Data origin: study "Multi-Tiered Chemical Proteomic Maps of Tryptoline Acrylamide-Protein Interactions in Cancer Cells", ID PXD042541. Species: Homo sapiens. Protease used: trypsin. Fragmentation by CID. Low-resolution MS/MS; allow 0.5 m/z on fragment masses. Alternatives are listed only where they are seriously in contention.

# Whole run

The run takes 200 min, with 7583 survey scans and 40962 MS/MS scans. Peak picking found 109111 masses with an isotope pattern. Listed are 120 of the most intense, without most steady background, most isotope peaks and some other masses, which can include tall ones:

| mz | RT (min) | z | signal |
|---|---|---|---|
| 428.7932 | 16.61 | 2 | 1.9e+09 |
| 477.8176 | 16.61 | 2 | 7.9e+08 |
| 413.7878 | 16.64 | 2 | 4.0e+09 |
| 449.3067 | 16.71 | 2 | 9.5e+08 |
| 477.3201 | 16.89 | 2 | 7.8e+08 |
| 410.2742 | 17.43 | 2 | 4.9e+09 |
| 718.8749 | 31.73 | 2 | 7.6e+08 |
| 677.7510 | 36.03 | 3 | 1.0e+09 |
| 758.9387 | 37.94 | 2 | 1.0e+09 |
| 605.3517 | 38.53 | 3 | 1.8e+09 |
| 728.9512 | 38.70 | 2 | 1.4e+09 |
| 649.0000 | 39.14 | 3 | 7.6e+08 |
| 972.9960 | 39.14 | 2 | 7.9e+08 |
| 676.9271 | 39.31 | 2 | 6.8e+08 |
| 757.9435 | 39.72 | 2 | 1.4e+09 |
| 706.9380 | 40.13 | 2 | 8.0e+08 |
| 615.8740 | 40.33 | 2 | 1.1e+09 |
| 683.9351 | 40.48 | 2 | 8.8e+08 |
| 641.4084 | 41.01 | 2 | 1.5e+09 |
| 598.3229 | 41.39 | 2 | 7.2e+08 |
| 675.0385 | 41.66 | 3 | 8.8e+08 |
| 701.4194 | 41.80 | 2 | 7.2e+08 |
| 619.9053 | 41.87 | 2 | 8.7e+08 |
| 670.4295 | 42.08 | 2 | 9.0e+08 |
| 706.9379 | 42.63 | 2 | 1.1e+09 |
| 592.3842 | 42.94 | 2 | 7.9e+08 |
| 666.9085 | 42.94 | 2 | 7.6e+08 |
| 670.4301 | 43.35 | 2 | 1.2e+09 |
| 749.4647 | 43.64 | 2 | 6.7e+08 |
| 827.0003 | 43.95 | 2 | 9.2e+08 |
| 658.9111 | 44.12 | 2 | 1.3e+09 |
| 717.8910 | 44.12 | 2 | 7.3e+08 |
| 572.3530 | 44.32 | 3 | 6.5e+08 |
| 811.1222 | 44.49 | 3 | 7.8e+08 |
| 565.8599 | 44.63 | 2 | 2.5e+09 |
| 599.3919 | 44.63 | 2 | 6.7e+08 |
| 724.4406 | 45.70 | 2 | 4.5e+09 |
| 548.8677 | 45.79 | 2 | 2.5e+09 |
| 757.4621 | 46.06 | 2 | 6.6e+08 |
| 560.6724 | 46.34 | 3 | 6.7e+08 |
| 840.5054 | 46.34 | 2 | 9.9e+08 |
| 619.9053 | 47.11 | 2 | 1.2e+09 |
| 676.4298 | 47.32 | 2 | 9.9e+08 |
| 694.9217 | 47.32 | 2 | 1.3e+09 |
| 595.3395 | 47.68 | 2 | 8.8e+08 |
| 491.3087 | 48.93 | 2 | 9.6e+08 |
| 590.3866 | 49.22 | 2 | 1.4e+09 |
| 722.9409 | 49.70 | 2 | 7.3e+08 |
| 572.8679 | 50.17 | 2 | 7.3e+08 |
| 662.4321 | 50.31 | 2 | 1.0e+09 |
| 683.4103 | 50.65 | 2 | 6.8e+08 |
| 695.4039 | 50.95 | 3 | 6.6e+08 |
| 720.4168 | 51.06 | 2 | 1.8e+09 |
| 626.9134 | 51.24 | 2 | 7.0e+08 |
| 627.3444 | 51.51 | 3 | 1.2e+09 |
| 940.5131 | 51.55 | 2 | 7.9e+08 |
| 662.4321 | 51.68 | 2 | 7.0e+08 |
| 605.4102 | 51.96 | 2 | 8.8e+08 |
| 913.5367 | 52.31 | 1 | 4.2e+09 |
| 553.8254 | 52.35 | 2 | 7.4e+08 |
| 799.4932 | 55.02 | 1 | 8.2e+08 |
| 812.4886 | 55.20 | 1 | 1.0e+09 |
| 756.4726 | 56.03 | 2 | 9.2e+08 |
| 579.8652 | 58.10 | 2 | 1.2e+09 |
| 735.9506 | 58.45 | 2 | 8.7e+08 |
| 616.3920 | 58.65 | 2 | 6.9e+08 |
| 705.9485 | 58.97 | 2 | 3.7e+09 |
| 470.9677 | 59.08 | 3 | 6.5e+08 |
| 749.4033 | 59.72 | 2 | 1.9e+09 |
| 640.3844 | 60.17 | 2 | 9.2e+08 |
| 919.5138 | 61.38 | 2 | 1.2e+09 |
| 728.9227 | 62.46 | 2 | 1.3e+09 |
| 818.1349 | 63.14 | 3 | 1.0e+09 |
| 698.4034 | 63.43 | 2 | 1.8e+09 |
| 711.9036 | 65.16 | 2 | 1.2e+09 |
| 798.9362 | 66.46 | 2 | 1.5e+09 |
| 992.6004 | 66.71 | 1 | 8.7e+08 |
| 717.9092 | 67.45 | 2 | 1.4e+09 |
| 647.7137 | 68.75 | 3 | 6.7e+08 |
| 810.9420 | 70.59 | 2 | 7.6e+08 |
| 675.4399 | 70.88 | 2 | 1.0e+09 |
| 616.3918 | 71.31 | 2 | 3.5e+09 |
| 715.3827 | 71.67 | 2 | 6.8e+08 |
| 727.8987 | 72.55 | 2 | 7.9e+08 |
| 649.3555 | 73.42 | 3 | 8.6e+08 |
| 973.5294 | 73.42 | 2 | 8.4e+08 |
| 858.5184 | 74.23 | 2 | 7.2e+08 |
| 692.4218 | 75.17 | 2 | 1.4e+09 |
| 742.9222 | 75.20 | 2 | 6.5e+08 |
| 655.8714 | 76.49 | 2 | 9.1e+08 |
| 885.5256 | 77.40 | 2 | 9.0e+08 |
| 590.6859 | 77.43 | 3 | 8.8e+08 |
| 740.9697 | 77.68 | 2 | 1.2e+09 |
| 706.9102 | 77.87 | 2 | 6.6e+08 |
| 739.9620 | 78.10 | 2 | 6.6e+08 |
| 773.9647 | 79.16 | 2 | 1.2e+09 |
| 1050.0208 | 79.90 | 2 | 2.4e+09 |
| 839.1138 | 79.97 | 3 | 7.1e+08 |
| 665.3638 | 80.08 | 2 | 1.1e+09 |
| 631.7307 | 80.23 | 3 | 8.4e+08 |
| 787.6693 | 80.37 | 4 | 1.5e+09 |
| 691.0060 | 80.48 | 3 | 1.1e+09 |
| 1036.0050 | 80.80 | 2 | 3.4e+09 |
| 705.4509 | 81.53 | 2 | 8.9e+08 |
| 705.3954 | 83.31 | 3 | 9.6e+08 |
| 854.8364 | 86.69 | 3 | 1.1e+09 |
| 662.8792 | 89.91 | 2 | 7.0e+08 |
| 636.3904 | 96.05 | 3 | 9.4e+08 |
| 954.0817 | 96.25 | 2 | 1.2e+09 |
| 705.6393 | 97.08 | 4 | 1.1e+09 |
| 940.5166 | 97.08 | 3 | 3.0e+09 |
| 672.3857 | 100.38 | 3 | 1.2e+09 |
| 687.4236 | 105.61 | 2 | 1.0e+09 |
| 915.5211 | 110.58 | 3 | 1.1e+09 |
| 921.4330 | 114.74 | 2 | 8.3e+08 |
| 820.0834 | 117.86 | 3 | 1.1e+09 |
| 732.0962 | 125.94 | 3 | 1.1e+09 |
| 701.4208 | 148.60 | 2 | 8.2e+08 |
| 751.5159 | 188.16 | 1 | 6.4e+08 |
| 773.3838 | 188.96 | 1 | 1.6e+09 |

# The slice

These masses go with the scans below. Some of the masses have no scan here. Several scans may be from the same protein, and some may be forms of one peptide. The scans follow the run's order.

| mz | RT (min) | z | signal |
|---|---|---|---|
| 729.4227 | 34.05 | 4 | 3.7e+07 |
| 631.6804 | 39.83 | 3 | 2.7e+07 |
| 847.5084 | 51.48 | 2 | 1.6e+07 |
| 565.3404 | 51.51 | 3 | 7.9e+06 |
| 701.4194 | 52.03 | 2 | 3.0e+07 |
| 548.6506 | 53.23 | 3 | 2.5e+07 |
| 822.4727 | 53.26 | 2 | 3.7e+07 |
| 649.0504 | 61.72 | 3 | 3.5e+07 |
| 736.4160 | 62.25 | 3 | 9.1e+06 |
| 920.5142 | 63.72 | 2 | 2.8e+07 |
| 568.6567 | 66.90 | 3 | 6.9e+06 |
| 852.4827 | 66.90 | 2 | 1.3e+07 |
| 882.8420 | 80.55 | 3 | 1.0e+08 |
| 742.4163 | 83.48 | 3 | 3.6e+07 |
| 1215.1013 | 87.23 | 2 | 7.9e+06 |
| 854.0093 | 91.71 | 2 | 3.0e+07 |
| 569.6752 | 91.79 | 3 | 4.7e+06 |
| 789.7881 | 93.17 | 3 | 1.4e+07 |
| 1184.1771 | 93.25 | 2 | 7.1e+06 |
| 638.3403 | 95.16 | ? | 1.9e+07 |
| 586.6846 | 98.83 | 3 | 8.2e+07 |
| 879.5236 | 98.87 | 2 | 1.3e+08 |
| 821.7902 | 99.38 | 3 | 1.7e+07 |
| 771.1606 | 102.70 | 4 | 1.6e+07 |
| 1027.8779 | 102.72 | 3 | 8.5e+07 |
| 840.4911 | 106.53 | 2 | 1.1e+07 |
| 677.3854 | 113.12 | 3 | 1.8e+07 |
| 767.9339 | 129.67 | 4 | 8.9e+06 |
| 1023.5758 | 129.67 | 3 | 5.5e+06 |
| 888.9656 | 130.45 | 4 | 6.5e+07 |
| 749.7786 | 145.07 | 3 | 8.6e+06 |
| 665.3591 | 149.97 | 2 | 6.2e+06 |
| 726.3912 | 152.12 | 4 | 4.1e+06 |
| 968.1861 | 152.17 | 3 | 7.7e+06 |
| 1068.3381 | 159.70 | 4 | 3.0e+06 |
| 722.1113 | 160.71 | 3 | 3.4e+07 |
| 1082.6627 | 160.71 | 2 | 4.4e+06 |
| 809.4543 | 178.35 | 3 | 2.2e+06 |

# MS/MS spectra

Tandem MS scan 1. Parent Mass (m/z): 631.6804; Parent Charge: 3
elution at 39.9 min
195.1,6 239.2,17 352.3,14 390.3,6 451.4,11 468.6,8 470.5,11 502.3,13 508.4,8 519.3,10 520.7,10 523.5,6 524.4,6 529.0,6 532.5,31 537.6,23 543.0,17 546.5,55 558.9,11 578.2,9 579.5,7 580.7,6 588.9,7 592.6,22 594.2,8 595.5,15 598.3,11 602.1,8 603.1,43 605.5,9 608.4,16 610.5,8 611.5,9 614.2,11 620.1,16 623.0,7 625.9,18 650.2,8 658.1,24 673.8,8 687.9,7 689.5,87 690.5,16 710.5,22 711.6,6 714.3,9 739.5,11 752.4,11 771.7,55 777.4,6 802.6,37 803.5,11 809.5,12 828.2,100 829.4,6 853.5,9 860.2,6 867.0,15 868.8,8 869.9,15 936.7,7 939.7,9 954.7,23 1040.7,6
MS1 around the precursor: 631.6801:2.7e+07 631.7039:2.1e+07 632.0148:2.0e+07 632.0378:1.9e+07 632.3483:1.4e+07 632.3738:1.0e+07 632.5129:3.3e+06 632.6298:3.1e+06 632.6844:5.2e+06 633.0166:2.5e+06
Match: (+304.21)-YASINTHLGIEQSR
Posterior probability: 0.99
Source protein: Casein kinase I isoform delta (CSNK1D, P48730) (or a close relative)
Peak annotations:
y6	689.5
b7++	546.5
b8++	603.1
y7	802.6
b7-H2O++	537.6
b6	954.7
b3-H2O	608.4
y6 isotope	690.5
y4-NH3	502.3
y7 isotope	803.5
b4	739.5
b11++	752.4
y8++	470.5
y4	519.3
y9++	520.7
y8	939.7
y10++	578.2
b5	853.5
b10++	687.9
b6-H2O	936.7
y3	390.3
b13++	860.2
y9	1040.7

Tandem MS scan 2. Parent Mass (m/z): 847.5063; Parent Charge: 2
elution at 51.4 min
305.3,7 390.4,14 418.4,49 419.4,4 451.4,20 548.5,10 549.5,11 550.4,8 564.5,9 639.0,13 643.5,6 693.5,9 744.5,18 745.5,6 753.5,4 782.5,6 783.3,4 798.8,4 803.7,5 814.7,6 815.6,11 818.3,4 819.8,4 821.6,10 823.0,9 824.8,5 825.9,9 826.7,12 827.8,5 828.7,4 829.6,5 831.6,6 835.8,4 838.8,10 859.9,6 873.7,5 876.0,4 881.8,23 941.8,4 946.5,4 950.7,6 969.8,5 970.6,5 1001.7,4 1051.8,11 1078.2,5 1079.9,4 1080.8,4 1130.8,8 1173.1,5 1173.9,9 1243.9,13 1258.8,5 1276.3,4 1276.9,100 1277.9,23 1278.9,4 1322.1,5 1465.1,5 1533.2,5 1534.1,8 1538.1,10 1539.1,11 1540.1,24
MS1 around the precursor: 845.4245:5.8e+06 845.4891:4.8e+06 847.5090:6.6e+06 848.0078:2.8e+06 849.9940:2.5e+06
Match: (+304.21)-LPQTEQELK(+304.21)
Posterior probability: 0.99
Source protein: Structural maintenance of chromosomes protein 4 (SMC4, Q9NTJ3)
Peak annotations:
y8	1276.9
b1	418.4
y8 isotope	1277.9
y1	451.4
b4	744.5
a1	390.4
b8	1243.9
y8++	639.0
y6	1051.8
y4	821.6
prec-H2O++	838.8
y2	564.5
y3	693.5
b7	1130.8
b4 isotope	745.5
y5	950.7
b3	643.5
b5	873.7
y4-H2O	803.7
y8-H2O	1258.8
b6	1001.7
b1 isotope	419.4

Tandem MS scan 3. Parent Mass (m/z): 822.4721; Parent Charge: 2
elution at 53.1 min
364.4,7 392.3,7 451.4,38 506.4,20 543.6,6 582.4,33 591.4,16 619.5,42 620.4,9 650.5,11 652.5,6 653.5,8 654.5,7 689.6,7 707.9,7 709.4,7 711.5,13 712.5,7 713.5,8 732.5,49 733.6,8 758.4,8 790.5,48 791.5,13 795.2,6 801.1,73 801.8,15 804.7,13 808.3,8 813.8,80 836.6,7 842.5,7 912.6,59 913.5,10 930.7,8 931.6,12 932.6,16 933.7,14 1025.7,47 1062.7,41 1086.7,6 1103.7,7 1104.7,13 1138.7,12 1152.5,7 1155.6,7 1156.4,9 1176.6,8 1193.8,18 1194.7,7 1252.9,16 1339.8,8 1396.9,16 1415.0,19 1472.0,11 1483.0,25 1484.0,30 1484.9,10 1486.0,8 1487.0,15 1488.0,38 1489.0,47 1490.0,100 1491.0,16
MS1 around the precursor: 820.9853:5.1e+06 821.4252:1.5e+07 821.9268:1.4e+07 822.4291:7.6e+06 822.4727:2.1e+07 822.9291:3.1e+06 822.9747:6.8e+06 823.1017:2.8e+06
Match: (+304.21)-SNILSNEMK(+304.21)
Posterior probability: 0.99
Source protein: Structural maintenance of chromosomes protein 4 (SMC4, Q9NTJ3)
Peak annotations:
prec-H2O++	813.8
y5	912.6
b4	732.5
y6	1025.7
b3	619.5
b7	1062.7
y1	451.4
y2	582.4
b2	506.4
b8	1193.8
a3	591.4
y8	1252.9
y3	711.5
y7	1138.7
y5 isotope	913.5
b3 isotope	620.4
b4 isotope	733.6
b8-NH3	1176.6
a1	364.4
b8 isotope	1194.7
y3 isotope	712.5
b1	392.3

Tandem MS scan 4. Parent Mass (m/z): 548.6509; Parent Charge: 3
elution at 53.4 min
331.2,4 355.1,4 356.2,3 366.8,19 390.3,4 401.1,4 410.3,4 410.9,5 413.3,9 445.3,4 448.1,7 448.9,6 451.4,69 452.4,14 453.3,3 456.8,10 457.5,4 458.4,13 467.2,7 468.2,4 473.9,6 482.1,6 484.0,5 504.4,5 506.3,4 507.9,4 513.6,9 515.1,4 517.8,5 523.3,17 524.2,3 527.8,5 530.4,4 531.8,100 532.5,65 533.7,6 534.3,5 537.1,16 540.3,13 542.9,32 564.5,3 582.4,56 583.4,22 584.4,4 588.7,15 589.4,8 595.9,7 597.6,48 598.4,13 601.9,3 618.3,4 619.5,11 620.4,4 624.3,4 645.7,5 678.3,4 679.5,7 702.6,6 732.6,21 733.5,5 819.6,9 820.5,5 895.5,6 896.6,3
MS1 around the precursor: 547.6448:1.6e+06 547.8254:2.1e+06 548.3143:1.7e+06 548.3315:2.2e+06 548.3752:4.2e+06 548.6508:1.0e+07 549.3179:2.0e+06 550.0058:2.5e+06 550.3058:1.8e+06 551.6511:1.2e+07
The same neutral mass as scan 3, at another charge and at about the same time. The peaks in common include scan 3's b2, b3, b4, y1 and y2.
Match: (+304.21)-SNILSNEMK(+304.21)
Posterior probability: 0.99
Source protein: Structural maintenance of chromosomes protein 4 (SMC4, Q9NTJ3)
Peak annotations:
b7++	531.8
y1	451.4
y2	582.4
b8++	597.6
prec-H2O+++	542.9
y2 isotope	583.4
b4	732.6
b4++	366.8
y1 isotope	452.4
b6-H2O++	458.4
b3	619.5
y5++	456.8
y4++	413.3
y6++	513.6
b5	819.6
b5 isotope	820.5
b4 isotope	733.5
b2	506.3
b3 isotope	620.4
y2-H2O	564.5

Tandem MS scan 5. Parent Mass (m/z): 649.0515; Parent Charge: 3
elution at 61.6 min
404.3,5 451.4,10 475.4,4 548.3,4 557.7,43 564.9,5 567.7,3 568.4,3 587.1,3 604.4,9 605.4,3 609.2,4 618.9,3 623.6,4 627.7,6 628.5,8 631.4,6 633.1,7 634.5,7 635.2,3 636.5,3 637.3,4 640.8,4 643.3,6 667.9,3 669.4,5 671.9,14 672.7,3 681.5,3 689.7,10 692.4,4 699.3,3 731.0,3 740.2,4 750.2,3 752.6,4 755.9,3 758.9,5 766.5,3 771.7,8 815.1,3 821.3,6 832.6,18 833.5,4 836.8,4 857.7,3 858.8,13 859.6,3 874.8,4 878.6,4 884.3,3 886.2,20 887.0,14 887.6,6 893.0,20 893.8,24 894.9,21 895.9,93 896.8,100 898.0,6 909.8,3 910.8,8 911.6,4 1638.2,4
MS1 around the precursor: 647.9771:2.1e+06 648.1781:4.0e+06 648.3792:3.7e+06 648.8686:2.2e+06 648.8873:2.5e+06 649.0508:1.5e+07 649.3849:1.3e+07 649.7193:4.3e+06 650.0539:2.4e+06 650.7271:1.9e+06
Match: (+304.21)-VAELDK(+304.21)ITYER
Posterior probability: 0.99
Source protein: Structural maintenance of chromosomes protein 4 (SMC4, Q9NTJ3)
Peak annotations:
y6++	557.7
b10++	886.2
b5	832.6
b7++	689.7
b3	604.4
y10++	771.7
b6++	633.1
b1	404.3
b5 isotope	833.5
b2	475.4
b8++	740.2
y4	568.4
b3 isotope	605.4
y5	681.5

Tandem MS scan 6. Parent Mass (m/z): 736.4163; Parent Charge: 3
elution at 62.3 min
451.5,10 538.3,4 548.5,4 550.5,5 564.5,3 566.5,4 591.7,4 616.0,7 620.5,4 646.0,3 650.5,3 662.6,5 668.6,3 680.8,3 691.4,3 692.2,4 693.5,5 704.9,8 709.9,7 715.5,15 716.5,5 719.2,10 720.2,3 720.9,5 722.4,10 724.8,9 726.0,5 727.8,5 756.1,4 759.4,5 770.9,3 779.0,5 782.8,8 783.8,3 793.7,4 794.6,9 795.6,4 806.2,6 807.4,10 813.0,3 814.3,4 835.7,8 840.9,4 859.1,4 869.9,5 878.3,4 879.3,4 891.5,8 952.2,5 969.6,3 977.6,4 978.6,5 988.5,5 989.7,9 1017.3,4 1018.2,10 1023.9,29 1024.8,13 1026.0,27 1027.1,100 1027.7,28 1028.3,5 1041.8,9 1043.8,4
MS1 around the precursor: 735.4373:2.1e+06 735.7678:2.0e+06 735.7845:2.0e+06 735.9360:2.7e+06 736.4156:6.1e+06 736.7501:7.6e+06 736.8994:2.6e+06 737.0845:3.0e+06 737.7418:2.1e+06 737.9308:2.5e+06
Match: (+304.21)-WEVEEMK(+304.21)ESK(+304.21)
Posterior probability: 0.90
Source protein: Calnexin (CANX, P27824)
Peak annotations:
y1	451.5
b3	719.2
y8++	794.6
y2	538.3
b5	977.6
b3 isotope	720.2

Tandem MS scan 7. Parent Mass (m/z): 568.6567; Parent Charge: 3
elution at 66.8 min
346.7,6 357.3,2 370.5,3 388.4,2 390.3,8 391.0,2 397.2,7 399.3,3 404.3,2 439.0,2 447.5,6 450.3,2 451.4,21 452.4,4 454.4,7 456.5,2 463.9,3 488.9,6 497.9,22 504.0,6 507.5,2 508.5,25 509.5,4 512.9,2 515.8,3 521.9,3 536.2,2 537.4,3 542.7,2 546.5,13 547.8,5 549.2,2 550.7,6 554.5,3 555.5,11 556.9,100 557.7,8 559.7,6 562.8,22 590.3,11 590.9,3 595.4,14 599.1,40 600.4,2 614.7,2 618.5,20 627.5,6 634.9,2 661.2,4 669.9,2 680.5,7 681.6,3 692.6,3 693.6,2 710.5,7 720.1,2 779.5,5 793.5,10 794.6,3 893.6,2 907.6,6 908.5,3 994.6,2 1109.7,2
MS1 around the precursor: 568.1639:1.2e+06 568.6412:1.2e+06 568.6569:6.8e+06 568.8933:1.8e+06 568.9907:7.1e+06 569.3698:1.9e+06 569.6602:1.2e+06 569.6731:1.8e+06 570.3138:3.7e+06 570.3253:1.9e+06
Match: (+304.21)-VFELNSDSGK(+304.21)
Posterior probability: 0.99
Source protein: BSD domain-containing protein 1 (BSDC1, Q9NW68)
Peak annotations:
b8++	599.1
y2	508.5
b6++	497.9
prec-H2O+++	562.8
y1	451.4
b9-H2O++	618.5
y3	595.4
b7-H2O++	546.5
b7++	555.5
b8-H2O++ or b8-NH3++	590.3
b4	793.5
y4	710.5
b3	680.5
b5++	454.4
b5	907.6
b9++	627.5
y5-H2O	779.5
y1 isotope	452.4
y2 isotope	509.5
y5++	399.3
y4-H2O	692.6
b5 isotope	908.5
b4 isotope	794.6
b3 isotope	681.6
b7	1109.7
b1	404.3
b6	994.6
y6++	456.5
y6-H2O	893.6

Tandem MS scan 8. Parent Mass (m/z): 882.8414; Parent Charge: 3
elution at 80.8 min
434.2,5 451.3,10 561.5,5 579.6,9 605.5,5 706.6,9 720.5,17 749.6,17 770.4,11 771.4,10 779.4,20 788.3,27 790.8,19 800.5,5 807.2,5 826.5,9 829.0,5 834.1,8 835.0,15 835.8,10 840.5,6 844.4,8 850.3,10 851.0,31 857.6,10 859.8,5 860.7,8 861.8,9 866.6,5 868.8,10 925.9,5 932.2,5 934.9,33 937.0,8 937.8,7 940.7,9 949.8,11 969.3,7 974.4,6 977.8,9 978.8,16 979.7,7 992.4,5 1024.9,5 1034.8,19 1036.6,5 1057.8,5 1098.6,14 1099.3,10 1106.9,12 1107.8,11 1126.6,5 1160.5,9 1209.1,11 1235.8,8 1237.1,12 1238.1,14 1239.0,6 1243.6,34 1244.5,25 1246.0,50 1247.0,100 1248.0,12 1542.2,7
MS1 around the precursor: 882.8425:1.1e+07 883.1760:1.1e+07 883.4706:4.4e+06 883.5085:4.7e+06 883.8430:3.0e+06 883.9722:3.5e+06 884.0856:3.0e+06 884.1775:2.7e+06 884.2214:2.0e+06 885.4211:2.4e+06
Match: (+304.21)-EVMDSLK(+304.21)QETQGLQK(+304.21)
Posterior probability: 0.99
Source protein: Structural maintenance of chromosomes protein 4 (SMC4, Q9NTJ3)
Peak annotations:
y11++	934.9
b4	779.4
b13++	1034.8
y4	749.6
y6	978.8
b8++	770.4
b11++	949.8
y1	451.3
y2	579.6
b7++	706.6
b11-H2O++	940.7
y8	1235.8
y5-NH3	860.7
b12-H2O++	969.3
y13++	1057.8
b5	866.6
y11-H2O++	925.9
y2-H2O	561.5
y12++	992.4

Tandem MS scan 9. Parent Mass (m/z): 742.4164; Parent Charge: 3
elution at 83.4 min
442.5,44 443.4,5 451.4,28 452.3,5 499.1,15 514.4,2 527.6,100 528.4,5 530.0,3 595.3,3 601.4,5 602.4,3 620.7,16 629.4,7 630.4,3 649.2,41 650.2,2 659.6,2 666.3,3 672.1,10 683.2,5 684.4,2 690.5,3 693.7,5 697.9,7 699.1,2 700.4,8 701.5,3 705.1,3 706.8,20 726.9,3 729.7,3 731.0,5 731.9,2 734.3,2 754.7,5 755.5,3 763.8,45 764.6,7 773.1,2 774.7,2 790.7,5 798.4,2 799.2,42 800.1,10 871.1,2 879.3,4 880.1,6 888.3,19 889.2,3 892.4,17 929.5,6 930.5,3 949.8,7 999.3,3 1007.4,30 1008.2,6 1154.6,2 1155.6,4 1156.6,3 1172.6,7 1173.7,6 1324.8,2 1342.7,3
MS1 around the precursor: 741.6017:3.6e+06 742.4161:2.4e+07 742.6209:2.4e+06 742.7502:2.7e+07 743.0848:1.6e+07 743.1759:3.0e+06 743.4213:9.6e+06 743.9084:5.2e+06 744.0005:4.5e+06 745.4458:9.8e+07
Match: IVDDWANDGWGLK(+304.21)K(+304.21)
Posterior probability: 0.99
Source protein: Calnexin (CANX, P27824)
Peak annotations:
y4++	527.6
y8++	763.8
y2++	442.5
y9++	799.2
y6++	649.2
y12++	1007.4
y1	451.4
y7++	706.8
b13++	888.3
y10++	892.4
y5++	620.7
y3++	499.1
b12++ or y12+++	672.1
b6	700.4
b10	1172.6
b5	629.4
b8	929.5
b10 isotope	1173.7
y1 isotope	452.3
b12	1342.7
b8 isotope	930.5
b5 isotope	630.4
b6 isotope	701.5

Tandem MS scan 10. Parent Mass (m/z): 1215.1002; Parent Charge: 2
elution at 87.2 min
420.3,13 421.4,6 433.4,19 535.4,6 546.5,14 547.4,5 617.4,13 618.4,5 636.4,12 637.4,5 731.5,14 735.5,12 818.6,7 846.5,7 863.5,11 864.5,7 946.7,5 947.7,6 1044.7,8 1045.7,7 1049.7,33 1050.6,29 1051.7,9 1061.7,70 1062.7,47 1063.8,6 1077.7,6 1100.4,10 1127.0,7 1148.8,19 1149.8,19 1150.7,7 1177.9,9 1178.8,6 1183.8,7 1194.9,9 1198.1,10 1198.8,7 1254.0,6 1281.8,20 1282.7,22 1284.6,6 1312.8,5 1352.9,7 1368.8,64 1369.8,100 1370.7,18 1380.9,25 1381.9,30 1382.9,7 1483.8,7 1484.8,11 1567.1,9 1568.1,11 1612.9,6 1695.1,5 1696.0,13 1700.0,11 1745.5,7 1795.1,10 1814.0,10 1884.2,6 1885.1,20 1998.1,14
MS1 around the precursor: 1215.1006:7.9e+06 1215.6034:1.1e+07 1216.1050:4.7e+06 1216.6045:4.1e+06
Match: (+304.21)-QIANSQDGYVWQVTDMNR
Posterior probability: 0.99
Source protein: RNA-binding protein RO60 (RO60, P10155)
Peak annotations:
b7	1061.7
y11	1368.8
b7 isotope	1062.7
y8	1049.7
b10	1380.9
b9	1281.8
b1	433.4
y9	1148.8
b4	731.5
b2	546.5
y3	420.3
b3	617.4
y5	636.4
y6	735.5
y7	863.5
b11 isotope	1568.1
b11	1567.1
b7-NH3	1044.7
a10	1352.9
y7 isotope	864.5
y7-NH3	846.5
y12	1483.8
b5	818.6
y4	535.4
b12	1695.1
y5 isotope	637.4
b2 isotope	547.4
b6	946.7

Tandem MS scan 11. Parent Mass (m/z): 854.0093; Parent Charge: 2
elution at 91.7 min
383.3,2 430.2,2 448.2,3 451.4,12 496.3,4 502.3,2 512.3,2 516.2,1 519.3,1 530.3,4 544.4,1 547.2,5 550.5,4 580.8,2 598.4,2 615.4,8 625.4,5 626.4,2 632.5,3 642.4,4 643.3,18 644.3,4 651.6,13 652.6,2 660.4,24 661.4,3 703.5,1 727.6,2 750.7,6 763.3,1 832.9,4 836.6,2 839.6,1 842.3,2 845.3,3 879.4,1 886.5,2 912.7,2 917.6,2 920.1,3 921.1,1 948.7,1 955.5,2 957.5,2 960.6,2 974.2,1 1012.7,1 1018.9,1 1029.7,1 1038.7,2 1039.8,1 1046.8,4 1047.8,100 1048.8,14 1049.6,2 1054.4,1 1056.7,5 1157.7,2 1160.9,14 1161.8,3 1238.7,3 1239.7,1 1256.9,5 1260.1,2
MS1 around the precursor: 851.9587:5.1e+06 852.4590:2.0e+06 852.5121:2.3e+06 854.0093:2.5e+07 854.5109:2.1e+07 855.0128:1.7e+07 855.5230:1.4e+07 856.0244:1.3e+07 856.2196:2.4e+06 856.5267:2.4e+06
Match: FGNEVIPVTVTVK(+304.21)
Posterior probability: 0.99
Source protein: Acetyl-CoA acetyltransferase, mitochondrial (ACAT1, P24752)
Peak annotations:
y7	1047.8
b6	660.4
b6-NH3	643.3
y8	1160.9
y7 isotope	1048.8
y3	651.6
y1	451.4
y4	750.7
b10	1056.7
b12	1256.9
b5	547.2
y2	550.5
b6-NH3 isotope	644.3
b6-H2O	642.4
b5-NH3	530.3
b4	448.2
b12-H2O	1238.7
b6 isotope	661.4
a6	632.5
y8 isotope	1161.8
b9	957.5
b10-H2O	1038.7
b11	1157.7
y3 isotope	652.6
b10-H2O isotope	1039.8

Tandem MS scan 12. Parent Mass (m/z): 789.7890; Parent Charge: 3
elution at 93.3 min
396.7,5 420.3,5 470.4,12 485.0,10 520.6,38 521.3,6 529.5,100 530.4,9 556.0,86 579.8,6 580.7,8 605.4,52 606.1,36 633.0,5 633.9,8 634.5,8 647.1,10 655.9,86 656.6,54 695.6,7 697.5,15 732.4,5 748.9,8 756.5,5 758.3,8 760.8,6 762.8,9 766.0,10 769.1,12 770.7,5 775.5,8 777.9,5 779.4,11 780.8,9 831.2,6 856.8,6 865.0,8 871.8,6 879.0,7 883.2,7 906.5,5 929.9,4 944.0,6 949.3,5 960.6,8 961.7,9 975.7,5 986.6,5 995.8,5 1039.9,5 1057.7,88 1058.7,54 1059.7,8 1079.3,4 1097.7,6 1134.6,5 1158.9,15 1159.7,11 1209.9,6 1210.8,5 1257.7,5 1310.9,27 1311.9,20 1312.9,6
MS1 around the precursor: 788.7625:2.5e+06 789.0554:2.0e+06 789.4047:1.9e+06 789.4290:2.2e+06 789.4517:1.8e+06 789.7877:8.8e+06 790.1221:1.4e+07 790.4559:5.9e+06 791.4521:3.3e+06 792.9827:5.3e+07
Match: (+304.21)-IGPPAVEAAVTPPAPPQPTPR
Posterior probability: 0.90
Source protein: Transcription factor Sp2 (SP2, Q02086)
Peak annotations:
y10++	529.5
y10	1057.7
b9++	556.0
b11++	655.9
y10 isotope	1058.7
b10++	605.4
b8++ or y10-H2O++	520.6
b11	1310.9
b11 isotope	1311.9
y11	1158.9
y4	470.4
y11 isotope	1159.7
b7++	485.0
b11-H2O++	647.1
y7-NH3	775.5
y9	960.6
b10	1209.9
y20++	975.7
b10 isotope	1210.8
y12	1257.7

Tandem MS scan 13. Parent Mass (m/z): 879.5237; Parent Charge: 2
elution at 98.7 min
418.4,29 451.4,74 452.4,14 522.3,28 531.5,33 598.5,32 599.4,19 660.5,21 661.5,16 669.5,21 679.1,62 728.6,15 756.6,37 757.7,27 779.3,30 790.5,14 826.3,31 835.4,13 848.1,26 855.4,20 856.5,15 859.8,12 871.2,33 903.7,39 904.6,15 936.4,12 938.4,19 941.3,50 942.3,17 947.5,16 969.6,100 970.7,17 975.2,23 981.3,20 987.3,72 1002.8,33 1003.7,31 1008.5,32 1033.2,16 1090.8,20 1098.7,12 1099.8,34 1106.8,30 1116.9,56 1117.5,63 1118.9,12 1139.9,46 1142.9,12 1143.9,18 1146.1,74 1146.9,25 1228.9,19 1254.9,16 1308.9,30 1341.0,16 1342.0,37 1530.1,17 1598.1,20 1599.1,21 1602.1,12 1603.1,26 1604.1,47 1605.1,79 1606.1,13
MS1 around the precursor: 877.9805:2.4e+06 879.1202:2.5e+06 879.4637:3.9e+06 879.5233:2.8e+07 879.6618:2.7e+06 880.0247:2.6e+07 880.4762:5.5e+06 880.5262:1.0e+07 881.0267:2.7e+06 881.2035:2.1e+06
Match: (+304.21)-LLEENVSAFK(+304.21)
Posterior probability: 0.99
Source protein: Structural maintenance of chromosomes protein 4 (SMC4, Q9NTJ3)
Peak annotations:
y6	969.6
y1	451.4
b5	903.7
y4	756.6
b6	1002.8
b2	531.5
y2	598.5
b1	418.4
y3	669.5
b3	660.5
y6 isotope	970.7
y9	1341.0
b5 isotope	904.6
y1 isotope	452.4
y7	1098.7

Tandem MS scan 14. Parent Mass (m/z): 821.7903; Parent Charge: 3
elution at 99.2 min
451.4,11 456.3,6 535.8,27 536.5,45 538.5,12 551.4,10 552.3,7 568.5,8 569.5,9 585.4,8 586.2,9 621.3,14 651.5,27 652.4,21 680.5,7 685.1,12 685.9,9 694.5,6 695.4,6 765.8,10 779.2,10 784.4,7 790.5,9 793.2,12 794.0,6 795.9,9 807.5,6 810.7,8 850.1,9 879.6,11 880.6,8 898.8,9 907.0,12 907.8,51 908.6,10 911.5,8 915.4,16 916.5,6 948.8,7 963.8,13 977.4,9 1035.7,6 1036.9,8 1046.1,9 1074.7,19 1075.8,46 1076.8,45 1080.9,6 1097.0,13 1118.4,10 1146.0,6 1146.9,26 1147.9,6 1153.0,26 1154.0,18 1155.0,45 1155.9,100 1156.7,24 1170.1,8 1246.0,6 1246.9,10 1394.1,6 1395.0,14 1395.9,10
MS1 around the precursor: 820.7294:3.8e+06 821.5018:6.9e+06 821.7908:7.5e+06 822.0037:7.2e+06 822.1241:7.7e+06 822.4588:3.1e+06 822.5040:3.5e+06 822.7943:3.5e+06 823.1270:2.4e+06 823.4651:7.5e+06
Match: (+304.21)-SK(+304.21)MDVAQSELDIYLSR
Posterior probability: 0.98
Source protein: Structural maintenance of chromosomes protein 4 (SMC4, Q9NTJ3)
Peak annotations:
y5	651.5
b4++	535.8
b6++	621.3
b12++	963.8
b9++	793.2
b7++	685.1
b11++	907.0
y4	538.5
y7	879.6
b5++	585.4
y7 isotope	880.6
b2-NH3	807.5

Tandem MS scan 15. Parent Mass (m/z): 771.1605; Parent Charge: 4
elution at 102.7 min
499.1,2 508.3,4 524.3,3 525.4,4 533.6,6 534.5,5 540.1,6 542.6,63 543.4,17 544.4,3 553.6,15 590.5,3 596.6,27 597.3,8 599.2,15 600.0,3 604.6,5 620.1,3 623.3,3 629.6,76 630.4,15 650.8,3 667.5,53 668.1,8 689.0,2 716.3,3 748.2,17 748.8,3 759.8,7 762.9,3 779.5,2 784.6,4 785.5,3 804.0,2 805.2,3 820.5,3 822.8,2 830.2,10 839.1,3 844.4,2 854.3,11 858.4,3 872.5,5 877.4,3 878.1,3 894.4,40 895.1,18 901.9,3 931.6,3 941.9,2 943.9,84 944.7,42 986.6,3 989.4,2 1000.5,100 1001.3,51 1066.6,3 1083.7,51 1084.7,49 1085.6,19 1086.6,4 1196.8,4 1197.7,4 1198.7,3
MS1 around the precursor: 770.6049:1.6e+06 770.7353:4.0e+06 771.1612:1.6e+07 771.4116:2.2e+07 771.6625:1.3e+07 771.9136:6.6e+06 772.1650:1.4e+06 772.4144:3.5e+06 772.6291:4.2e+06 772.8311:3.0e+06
Match: (+304.21)-IIDK(+304.21)EGDDYEVIPNSNFYVSR
Posterior probability: 0.99
Source protein: Structural maintenance of chromosomes protein 4 (SMC4, Q9NTJ3)
Peak annotations:
b12++	1000.5
b11++	943.9
y9++	542.6
y9	1083.7
b10++	894.4
b8++	748.2
y10++	599.2
y7-H2O	854.3
y7	872.5
y4	524.3
y8	986.6

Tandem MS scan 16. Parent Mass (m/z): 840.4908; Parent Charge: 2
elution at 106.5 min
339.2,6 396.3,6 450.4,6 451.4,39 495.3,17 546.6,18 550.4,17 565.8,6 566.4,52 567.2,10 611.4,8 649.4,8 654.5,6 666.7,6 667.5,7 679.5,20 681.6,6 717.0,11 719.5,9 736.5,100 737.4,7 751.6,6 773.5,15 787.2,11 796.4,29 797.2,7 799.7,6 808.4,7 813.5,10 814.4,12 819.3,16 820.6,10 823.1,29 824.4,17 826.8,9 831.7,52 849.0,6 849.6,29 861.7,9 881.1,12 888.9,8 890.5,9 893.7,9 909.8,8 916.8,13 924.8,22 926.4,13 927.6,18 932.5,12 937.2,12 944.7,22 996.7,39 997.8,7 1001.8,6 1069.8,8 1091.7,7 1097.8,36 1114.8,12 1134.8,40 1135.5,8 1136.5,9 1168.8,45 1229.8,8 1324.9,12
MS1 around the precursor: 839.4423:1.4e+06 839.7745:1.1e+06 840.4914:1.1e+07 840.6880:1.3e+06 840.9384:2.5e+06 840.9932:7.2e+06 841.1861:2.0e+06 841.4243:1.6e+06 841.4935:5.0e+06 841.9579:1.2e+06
Match: QNIGVATFIGLDK(+304.21)
Posterior probability: 0.99
Source protein: Structural maintenance of chromosomes protein 4 (SMC4, Q9NTJ3)
Peak annotations:
y4	736.5
y2	566.4
y8	1168.8
y1	451.4
y6	996.7
y7	1097.8
y5	849.6
b9	944.7
y3	679.5
b9-NH3	927.6
b5-NH3	495.3
b11	1114.8
y10	1324.9
y2 isotope	567.2
b8-H2O	813.5
y4-NH3 or y11++	719.5
b12	1229.8
y4 isotope	737.4
y6 isotope	997.8
b7-NH3	667.5
b10	1001.8
b4-NH3	396.3
b3-NH3	339.2

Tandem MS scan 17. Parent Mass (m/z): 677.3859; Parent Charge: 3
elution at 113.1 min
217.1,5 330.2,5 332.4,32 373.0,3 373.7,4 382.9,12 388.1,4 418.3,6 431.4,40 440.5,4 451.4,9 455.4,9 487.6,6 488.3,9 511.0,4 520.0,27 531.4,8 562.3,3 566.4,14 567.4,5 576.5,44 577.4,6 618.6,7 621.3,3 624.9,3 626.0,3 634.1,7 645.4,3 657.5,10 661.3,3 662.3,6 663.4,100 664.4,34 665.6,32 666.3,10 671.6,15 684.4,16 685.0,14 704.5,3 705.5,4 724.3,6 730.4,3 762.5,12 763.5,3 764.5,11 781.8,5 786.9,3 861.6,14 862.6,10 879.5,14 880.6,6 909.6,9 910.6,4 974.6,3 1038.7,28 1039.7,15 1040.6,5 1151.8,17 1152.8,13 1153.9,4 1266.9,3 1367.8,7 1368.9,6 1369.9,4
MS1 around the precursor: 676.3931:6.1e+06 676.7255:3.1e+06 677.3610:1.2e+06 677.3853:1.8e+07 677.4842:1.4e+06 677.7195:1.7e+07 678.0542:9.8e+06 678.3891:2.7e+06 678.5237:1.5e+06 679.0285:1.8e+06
Match: (+304.21)-LLSSGFEIDTPDK(+304.21)
Posterior probability: 0.99
Source protein: Serine/threonine-protein phosphatase 6 regulatory ankyrin repeat subunit B (ANKRD44, Q8N8A2)
Peak annotations:
y3	663.4
b8++	576.5
y3 isotope	664.4
y3++	332.4
b7	1038.7
b7++	520.0
b8	1151.8
b10++	684.4
prec-H2O+++	671.6
b7 isotope	1039.7
y5	879.5
y2	566.4
y5-H2O	861.6
b8 isotope	1152.8
b5	762.5
y4++	382.9
y4	764.5
y5-H2O isotope	862.6
y1	451.4
b6++	455.4
b6	909.6
b2	531.4
b3	618.6
b9++	634.1
b10	1367.8
y5 isotope	880.6
b10 isotope	1368.9
b1	418.3
b6 isotope	910.6
b4	705.5
b7-H2O++	511.0
y5++	440.5
b9-H2O++	624.9
b9	1266.9
b5 isotope	763.5
y3-H2O	645.4
y6-H2O	974.6

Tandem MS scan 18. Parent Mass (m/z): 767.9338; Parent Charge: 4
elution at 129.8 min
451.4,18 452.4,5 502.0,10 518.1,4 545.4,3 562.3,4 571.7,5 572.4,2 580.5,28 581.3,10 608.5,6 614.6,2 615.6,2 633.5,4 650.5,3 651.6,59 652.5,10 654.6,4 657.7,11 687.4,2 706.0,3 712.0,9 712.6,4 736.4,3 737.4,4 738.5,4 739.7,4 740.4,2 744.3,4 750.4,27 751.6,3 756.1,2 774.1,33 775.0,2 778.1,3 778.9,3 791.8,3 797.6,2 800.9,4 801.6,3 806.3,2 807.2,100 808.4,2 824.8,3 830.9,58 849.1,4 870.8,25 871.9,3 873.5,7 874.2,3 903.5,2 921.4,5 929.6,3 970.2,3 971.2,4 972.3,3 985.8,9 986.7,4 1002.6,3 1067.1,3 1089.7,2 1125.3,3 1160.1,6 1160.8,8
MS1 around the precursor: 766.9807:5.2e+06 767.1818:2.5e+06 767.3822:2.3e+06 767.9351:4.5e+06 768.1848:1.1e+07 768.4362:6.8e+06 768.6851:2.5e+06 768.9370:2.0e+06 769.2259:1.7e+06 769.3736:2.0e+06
Against scan 13, the neutral mass is about 1310.67 Da heavier. The peaks in common include scan 13's b5, b6 and y1.
Match: (+304.21)-LLEENVSAFK(+304.21)TEYDAVAEK(+304.21)
Posterior probability: 0.99
Source protein: Structural maintenance of chromosomes protein 4 (SMC4, Q9NTJ3)
Peak annotations:
y3	651.6
y2	580.5
y4	750.4
b10++	870.8
y1	451.4
y2 isotope	581.3
y3 isotope	652.5
b6++	502.0
b12++	985.8
b8	1160.8
y1 isotope	452.4
y3-H2O	633.5
b6	1002.6
y4 isotope	751.6
b7	1089.7
b5	903.5

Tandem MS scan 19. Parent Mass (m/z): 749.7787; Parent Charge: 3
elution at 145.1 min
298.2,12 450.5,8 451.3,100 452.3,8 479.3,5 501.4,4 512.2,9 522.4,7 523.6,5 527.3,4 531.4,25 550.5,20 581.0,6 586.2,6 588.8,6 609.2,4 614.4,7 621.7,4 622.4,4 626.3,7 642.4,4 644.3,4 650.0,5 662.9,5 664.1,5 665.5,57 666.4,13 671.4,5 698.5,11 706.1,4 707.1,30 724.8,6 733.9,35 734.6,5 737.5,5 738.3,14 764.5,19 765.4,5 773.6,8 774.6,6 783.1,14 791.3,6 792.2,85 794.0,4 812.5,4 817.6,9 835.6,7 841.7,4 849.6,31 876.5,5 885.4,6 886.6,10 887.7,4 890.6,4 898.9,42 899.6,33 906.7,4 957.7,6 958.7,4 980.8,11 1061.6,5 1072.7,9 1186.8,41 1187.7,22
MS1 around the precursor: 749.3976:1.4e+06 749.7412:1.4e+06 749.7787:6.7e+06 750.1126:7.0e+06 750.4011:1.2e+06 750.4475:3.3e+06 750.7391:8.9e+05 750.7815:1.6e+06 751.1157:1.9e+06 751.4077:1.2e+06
Match: (+304.21)-LLLEIADNPEAVDVK(+304.21)
Posterior probability: 0.99
Source protein: Serine/threonine-protein phosphatase 6 regulatory ankyrin repeat subunit B (ANKRD44, Q8N8A2)
Peak annotations:
y1	451.3
b12++	792.2
y3	665.5
b14++	898.9
b8	1186.8
b13++	849.6
b10++	707.1
b2 or y7++	531.4
b8 isotope	1187.7
y2	550.5
y4	764.5
y11++	738.3
b12-H2O++	783.1
y3 isotope	666.4
b5	886.6
b7	1072.7
y5-H2O	817.6
y1 isotope	452.3
b4	773.6
y5	835.6
b6	957.7
y4 isotope	765.4
y7	1061.6
b9++	642.4
b6 isotope	958.7
b5 isotope	887.7

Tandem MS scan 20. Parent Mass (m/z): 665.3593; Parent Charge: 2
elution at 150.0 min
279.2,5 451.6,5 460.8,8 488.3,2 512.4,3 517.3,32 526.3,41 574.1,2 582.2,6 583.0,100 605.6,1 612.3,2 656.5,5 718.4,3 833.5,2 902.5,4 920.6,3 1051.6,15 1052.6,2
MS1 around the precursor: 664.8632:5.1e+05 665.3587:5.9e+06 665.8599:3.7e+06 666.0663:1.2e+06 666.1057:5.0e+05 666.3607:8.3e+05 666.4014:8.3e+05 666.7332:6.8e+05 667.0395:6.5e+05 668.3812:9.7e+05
Match: (+304.21)-SNVIDSMLF
Posterior probability: 0.90
Source protein: Structural maintenance of chromosomes protein 4 (SMC4, Q9NTJ3)
Peak annotations:
b7	1051.6
prec-H2O++	656.5
y2	279.2
b6-H2O	902.5
b6	920.6
b4	718.4
y5	612.3
b5	833.5
b2-H2O	488.3
b7 isotope	1052.6

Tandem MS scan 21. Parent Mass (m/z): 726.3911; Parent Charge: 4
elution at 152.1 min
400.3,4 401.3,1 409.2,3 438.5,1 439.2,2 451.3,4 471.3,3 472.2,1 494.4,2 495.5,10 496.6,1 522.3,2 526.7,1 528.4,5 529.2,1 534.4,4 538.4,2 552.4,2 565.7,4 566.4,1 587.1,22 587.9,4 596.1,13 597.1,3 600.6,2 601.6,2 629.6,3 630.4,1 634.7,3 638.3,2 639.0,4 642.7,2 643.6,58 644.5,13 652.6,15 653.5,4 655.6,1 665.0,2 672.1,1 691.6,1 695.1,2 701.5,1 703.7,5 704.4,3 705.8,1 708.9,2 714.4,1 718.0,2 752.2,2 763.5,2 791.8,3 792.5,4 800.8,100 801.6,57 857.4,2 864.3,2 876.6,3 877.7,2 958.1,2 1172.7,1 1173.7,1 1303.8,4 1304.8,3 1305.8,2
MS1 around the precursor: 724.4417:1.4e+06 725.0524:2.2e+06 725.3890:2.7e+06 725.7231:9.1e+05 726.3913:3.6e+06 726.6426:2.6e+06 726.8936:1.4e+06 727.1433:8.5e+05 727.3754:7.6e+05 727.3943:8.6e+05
Match: (+304.21)-SLEEILNSIPPPPPPAMTNEAGAPR
Posterior probability: 0.90
Source protein: Structural maintenance of chromosomes protein 4 (SMC4, Q9NTJ3)
Peak annotations:
y16++	800.8
b8-H2O++	587.1
b9++	652.6
b8++	596.1
b6++	495.5
y14++	703.7
y4	400.3
b9	1303.8
b9 isotope	1304.8
y5	471.3
b5	876.6
y4 isotope	401.3

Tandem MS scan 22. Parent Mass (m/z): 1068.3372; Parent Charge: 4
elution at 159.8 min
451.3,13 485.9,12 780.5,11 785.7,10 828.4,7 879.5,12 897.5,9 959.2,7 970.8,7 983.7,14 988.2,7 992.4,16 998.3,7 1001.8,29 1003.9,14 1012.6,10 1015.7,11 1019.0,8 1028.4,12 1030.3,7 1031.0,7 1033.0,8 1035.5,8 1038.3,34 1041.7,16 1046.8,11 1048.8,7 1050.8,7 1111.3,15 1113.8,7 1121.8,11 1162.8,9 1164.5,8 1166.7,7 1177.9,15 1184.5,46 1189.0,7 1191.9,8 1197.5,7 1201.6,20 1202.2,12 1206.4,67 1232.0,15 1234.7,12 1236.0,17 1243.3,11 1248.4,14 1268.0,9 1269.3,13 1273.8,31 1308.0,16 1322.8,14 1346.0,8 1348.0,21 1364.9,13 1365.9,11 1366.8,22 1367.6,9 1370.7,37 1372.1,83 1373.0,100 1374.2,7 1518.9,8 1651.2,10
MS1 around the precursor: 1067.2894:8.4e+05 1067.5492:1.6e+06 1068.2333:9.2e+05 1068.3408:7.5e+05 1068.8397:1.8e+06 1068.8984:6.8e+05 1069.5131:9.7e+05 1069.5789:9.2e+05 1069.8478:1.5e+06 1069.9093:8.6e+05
Match: (+304.21)-MGSSLVIEISEEEVN(+0.98)K(+304.21)MESQLQNDSK(+304.21)K(+304.21)
Posterior probability: 0.35
Other candidates: (+304.21)-MGSSLVIEISEEEVNK(+304.21)MESQLQNDSK(+304.21)K(+304.21) isolated at M+1, probability 0.20; (+304.21)-MGSSLVIEISEEEVNK(+304.21)MESQLQN(+0.98)DSK(+304.21)K(+304.21), probability 0.20; (+304.21)-MGSSLVIEISEEEVNK(+304.21)MESQLQ(+0.98)NDSK(+304.21)K(+304.21), probability 0.10; other, probability 0.15
Source protein: Structural maintenance of chromosomes protein 4 (SMC4, Q9NTJ3)
Peak annotations, assuming the first:
b7	992.4
b18++	1308.0
y13++	1232.0
y1	451.3
b9	1234.7
y23+++	1202.2
b6	879.5
y3++	485.9
b5	780.5
b8	1121.8
b24++	1651.2
y18++	1518.9
y22+++	1164.5
y3	970.8
y9++	828.4
y19+++	1050.8

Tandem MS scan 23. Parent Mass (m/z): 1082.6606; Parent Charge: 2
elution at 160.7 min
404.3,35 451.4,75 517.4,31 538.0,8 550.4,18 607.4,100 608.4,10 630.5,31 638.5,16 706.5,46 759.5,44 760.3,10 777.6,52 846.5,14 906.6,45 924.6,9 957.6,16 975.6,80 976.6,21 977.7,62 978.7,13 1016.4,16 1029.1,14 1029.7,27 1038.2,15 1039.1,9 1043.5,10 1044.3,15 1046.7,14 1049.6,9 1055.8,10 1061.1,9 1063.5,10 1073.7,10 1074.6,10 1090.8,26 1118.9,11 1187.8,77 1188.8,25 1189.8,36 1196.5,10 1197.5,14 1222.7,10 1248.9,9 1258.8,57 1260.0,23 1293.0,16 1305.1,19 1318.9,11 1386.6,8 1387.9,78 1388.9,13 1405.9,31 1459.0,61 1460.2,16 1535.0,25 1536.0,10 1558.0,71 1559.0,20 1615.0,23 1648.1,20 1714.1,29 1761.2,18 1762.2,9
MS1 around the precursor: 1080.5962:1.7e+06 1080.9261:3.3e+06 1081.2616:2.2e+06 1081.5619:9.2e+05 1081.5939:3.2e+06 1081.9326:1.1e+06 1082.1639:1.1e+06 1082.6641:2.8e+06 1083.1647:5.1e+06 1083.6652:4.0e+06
Match: (+304.21)-VILESEVIAEAVGVK(+304.21)
Posterior probability: 0.99
Source protein: NF-kappa-B-repressing factor (NKRF, O15226)
Peak annotations:
y3	607.4
b6	975.6
b10	1387.9
b8	1187.8
y1	451.4
b12	1558.0
y7	977.7
b11	1459.0
b9	1258.8
y5	777.6
y4	706.5
y6	906.6
b4	759.5
y9	1189.8
b1	404.3
b2	517.4
y11	1405.9
b3	630.5
b14	1714.1
y8	1090.8
b8 isotope	1188.8
y12	1535.0
b9 isotope	1260.0
b13	1615.0
b6 isotope	976.6
y13	1648.1
b12 isotope	1559.0
y2	550.4
y14	1761.2
b6-H2O	957.6
b11 isotope	1460.2
a7	1046.7
b5	846.5
y7 isotope	978.7
y10	1318.9
b4 isotope	760.3
y3 isotope	608.4
b7	1074.6
y12 isotope	1536.0
y14 isotope	1762.2

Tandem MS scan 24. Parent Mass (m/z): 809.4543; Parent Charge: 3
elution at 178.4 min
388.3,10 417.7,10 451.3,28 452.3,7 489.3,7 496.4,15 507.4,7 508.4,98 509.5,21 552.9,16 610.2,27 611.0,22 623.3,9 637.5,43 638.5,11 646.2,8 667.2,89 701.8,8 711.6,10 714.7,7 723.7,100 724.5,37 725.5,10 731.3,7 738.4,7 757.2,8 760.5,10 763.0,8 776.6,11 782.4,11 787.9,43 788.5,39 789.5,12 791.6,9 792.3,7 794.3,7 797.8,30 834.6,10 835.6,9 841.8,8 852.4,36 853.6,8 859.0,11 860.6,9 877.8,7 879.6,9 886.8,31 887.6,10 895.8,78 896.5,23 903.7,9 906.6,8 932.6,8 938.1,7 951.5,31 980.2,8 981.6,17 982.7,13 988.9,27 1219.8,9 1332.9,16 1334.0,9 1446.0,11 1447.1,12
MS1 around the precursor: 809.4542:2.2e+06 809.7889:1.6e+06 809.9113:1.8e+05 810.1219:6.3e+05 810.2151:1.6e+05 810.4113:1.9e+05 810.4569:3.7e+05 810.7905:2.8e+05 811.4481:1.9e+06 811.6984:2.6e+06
Match: (+304.21)-AIIEEMLDLLEQSEGK(+304.21)
Posterior probability: 0.99
Source protein: Pyroglutamyl-peptidase 1 (PGPEP1, Q9NXJ5)
Peak annotations:
b10++	723.7
y2	508.4
b9++	667.2
b13++	895.8
b11++	787.9
y3	637.5
b12++ or y5	852.4
b13-H2O++	886.8
y1	451.3
b15++	988.9
y2 isotope	509.5
y6	981.6
b9	1332.9
y6 isotope	982.7
b10 isotope	1447.1
y3 isotope	638.5
b10	1446.0
y5-H2O	834.6
b8	1219.8
b9 isotope	1334.0
b5	860.6
y1 isotope	452.3
b10-H2O++	714.7
b2	489.3

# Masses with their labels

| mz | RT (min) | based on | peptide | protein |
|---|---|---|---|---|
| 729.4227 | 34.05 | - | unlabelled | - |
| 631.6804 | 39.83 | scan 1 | (+304.21)-YASINTHLGIEQSR | CSNK1D (or a close relative) |
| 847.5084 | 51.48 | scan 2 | (+304.21)-LPQTEQELK(+304.21) | SMC4 |
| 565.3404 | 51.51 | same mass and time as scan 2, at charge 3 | (+304.21)-LPQTEQELK(+304.21) | SMC4 |
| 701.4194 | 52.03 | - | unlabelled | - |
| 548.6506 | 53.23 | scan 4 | (+304.21)-SNILSNEMK(+304.21) | SMC4 |
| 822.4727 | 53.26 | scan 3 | (+304.21)-SNILSNEMK(+304.21) | SMC4 |
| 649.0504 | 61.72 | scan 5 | (+304.21)-VAELDK(+304.21)ITYER | SMC4 |
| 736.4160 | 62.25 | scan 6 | (+304.21)-WEVEEMK(+304.21)ESK(+304.21) | CANX |
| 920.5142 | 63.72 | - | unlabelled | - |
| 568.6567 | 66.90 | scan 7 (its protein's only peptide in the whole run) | (+304.21)-VFELNSDSGK(+304.21) | BSDC1 (rests on one peptide) |
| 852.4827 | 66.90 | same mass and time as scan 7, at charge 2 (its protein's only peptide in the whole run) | (+304.21)-VFELNSDSGK(+304.21) | BSDC1 (rests on one peptide) |
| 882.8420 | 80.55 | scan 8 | (+304.21)-EVMDSLK(+304.21)QETQGLQK(+304.21) | SMC4 |
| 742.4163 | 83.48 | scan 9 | IVDDWANDGWGLK(+304.21)K(+304.21) | CANX |
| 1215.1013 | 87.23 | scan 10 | (+304.21)-QIANSQDGYVWQVTDMNR | RO60 |
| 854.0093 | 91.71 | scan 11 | FGNEVIPVTVTVK(+304.21) | ACAT1 |
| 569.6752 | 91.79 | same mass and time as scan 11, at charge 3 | FGNEVIPVTVTVK(+304.21) | ACAT1 |
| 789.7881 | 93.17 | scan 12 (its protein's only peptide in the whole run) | (+304.21)-IGPPAVEAAVTPPAPPQPTPR | SP2 (rests on one peptide) |
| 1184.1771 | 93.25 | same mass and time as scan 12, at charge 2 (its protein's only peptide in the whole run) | (+304.21)-IGPPAVEAAVTPPAPPQPTPR | SP2 (rests on one peptide) |
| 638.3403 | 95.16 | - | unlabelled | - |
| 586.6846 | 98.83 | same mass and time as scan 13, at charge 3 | (+304.21)-LLEENVSAFK(+304.21) | SMC4 |
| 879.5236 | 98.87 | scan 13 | (+304.21)-LLEENVSAFK(+304.21) | SMC4 |
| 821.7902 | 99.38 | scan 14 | (+304.21)-SK(+304.21)MDVAQSELDIYLSR | SMC4 |
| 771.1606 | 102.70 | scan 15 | (+304.21)-IIDK(+304.21)EGDDYEVIPNSNFYVSR | SMC4 |
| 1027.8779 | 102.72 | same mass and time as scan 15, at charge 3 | (+304.21)-IIDK(+304.21)EGDDYEVIPNSNFYVSR | SMC4 |
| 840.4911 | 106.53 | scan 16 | QNIGVATFIGLDK(+304.21) | SMC4 |
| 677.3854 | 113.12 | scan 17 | (+304.21)-LLSSGFEIDTPDK(+304.21) | ANKRD44 |
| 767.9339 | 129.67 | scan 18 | (+304.21)-LLEENVSAFK(+304.21)TEYDAVAEK(+304.21) | SMC4 |
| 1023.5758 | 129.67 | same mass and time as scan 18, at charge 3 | (+304.21)-LLEENVSAFK(+304.21)TEYDAVAEK(+304.21) | SMC4 |
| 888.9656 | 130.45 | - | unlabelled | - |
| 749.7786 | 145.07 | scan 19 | (+304.21)-LLLEIADNPEAVDVK(+304.21) | ANKRD44 |
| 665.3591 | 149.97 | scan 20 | (+304.21)-SNVIDSMLF | SMC4 |
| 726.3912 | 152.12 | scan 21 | (+304.21)-SLEEILNSIPPPPPPAMTNEAGAPR | SMC4 |
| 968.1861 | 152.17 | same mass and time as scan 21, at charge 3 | (+304.21)-SLEEILNSIPPPPPPAMTNEAGAPR | SMC4 |
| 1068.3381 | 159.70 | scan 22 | (+304.21)-MGSSLVIEISEEEVN(+0.98)K(+304.21)MESQLQNDSK(+304.21)K(+304.21) (modification uncertain) | SMC4 |
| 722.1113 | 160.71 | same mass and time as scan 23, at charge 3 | (+304.21)-VILESEVIAEAVGVK(+304.21) | NKRF |
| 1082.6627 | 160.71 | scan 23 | (+304.21)-VILESEVIAEAVGVK(+304.21) | NKRF |
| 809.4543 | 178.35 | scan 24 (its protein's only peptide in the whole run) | (+304.21)-AIIEEMLDLLEQSEGK(+304.21) | PGPEP1 (rests on one peptide) |

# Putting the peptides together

- Scans 2, 3, 4, 5, 8, 13, 14, 15, 16, 18, 20, 21 and 22: 12 peptides of Structural maintenance of chromosomes protein 4 (SMC4, Q9NTJ3). These scans cover residues 57-81, 120-128, 167-187, 355-363, 462-476, 497-512, 548-556, 661-673, 763-789, 858-876 and 1107-1117 of its 1288 residues.
- Scans 6 and 9: 2 peptides of Calnexin (CANX, P27824). These scans cover residues 104-113 and 446-459 of its 592 residues.
- Scans 17 and 19: 2 peptides of Serine/threonine-protein phosphatase 6 regulatory ankyrin repeat subunit B (ANKRD44, Q8N8A2). These scans cover residues 391-403 and 652-666 of its 993 residues.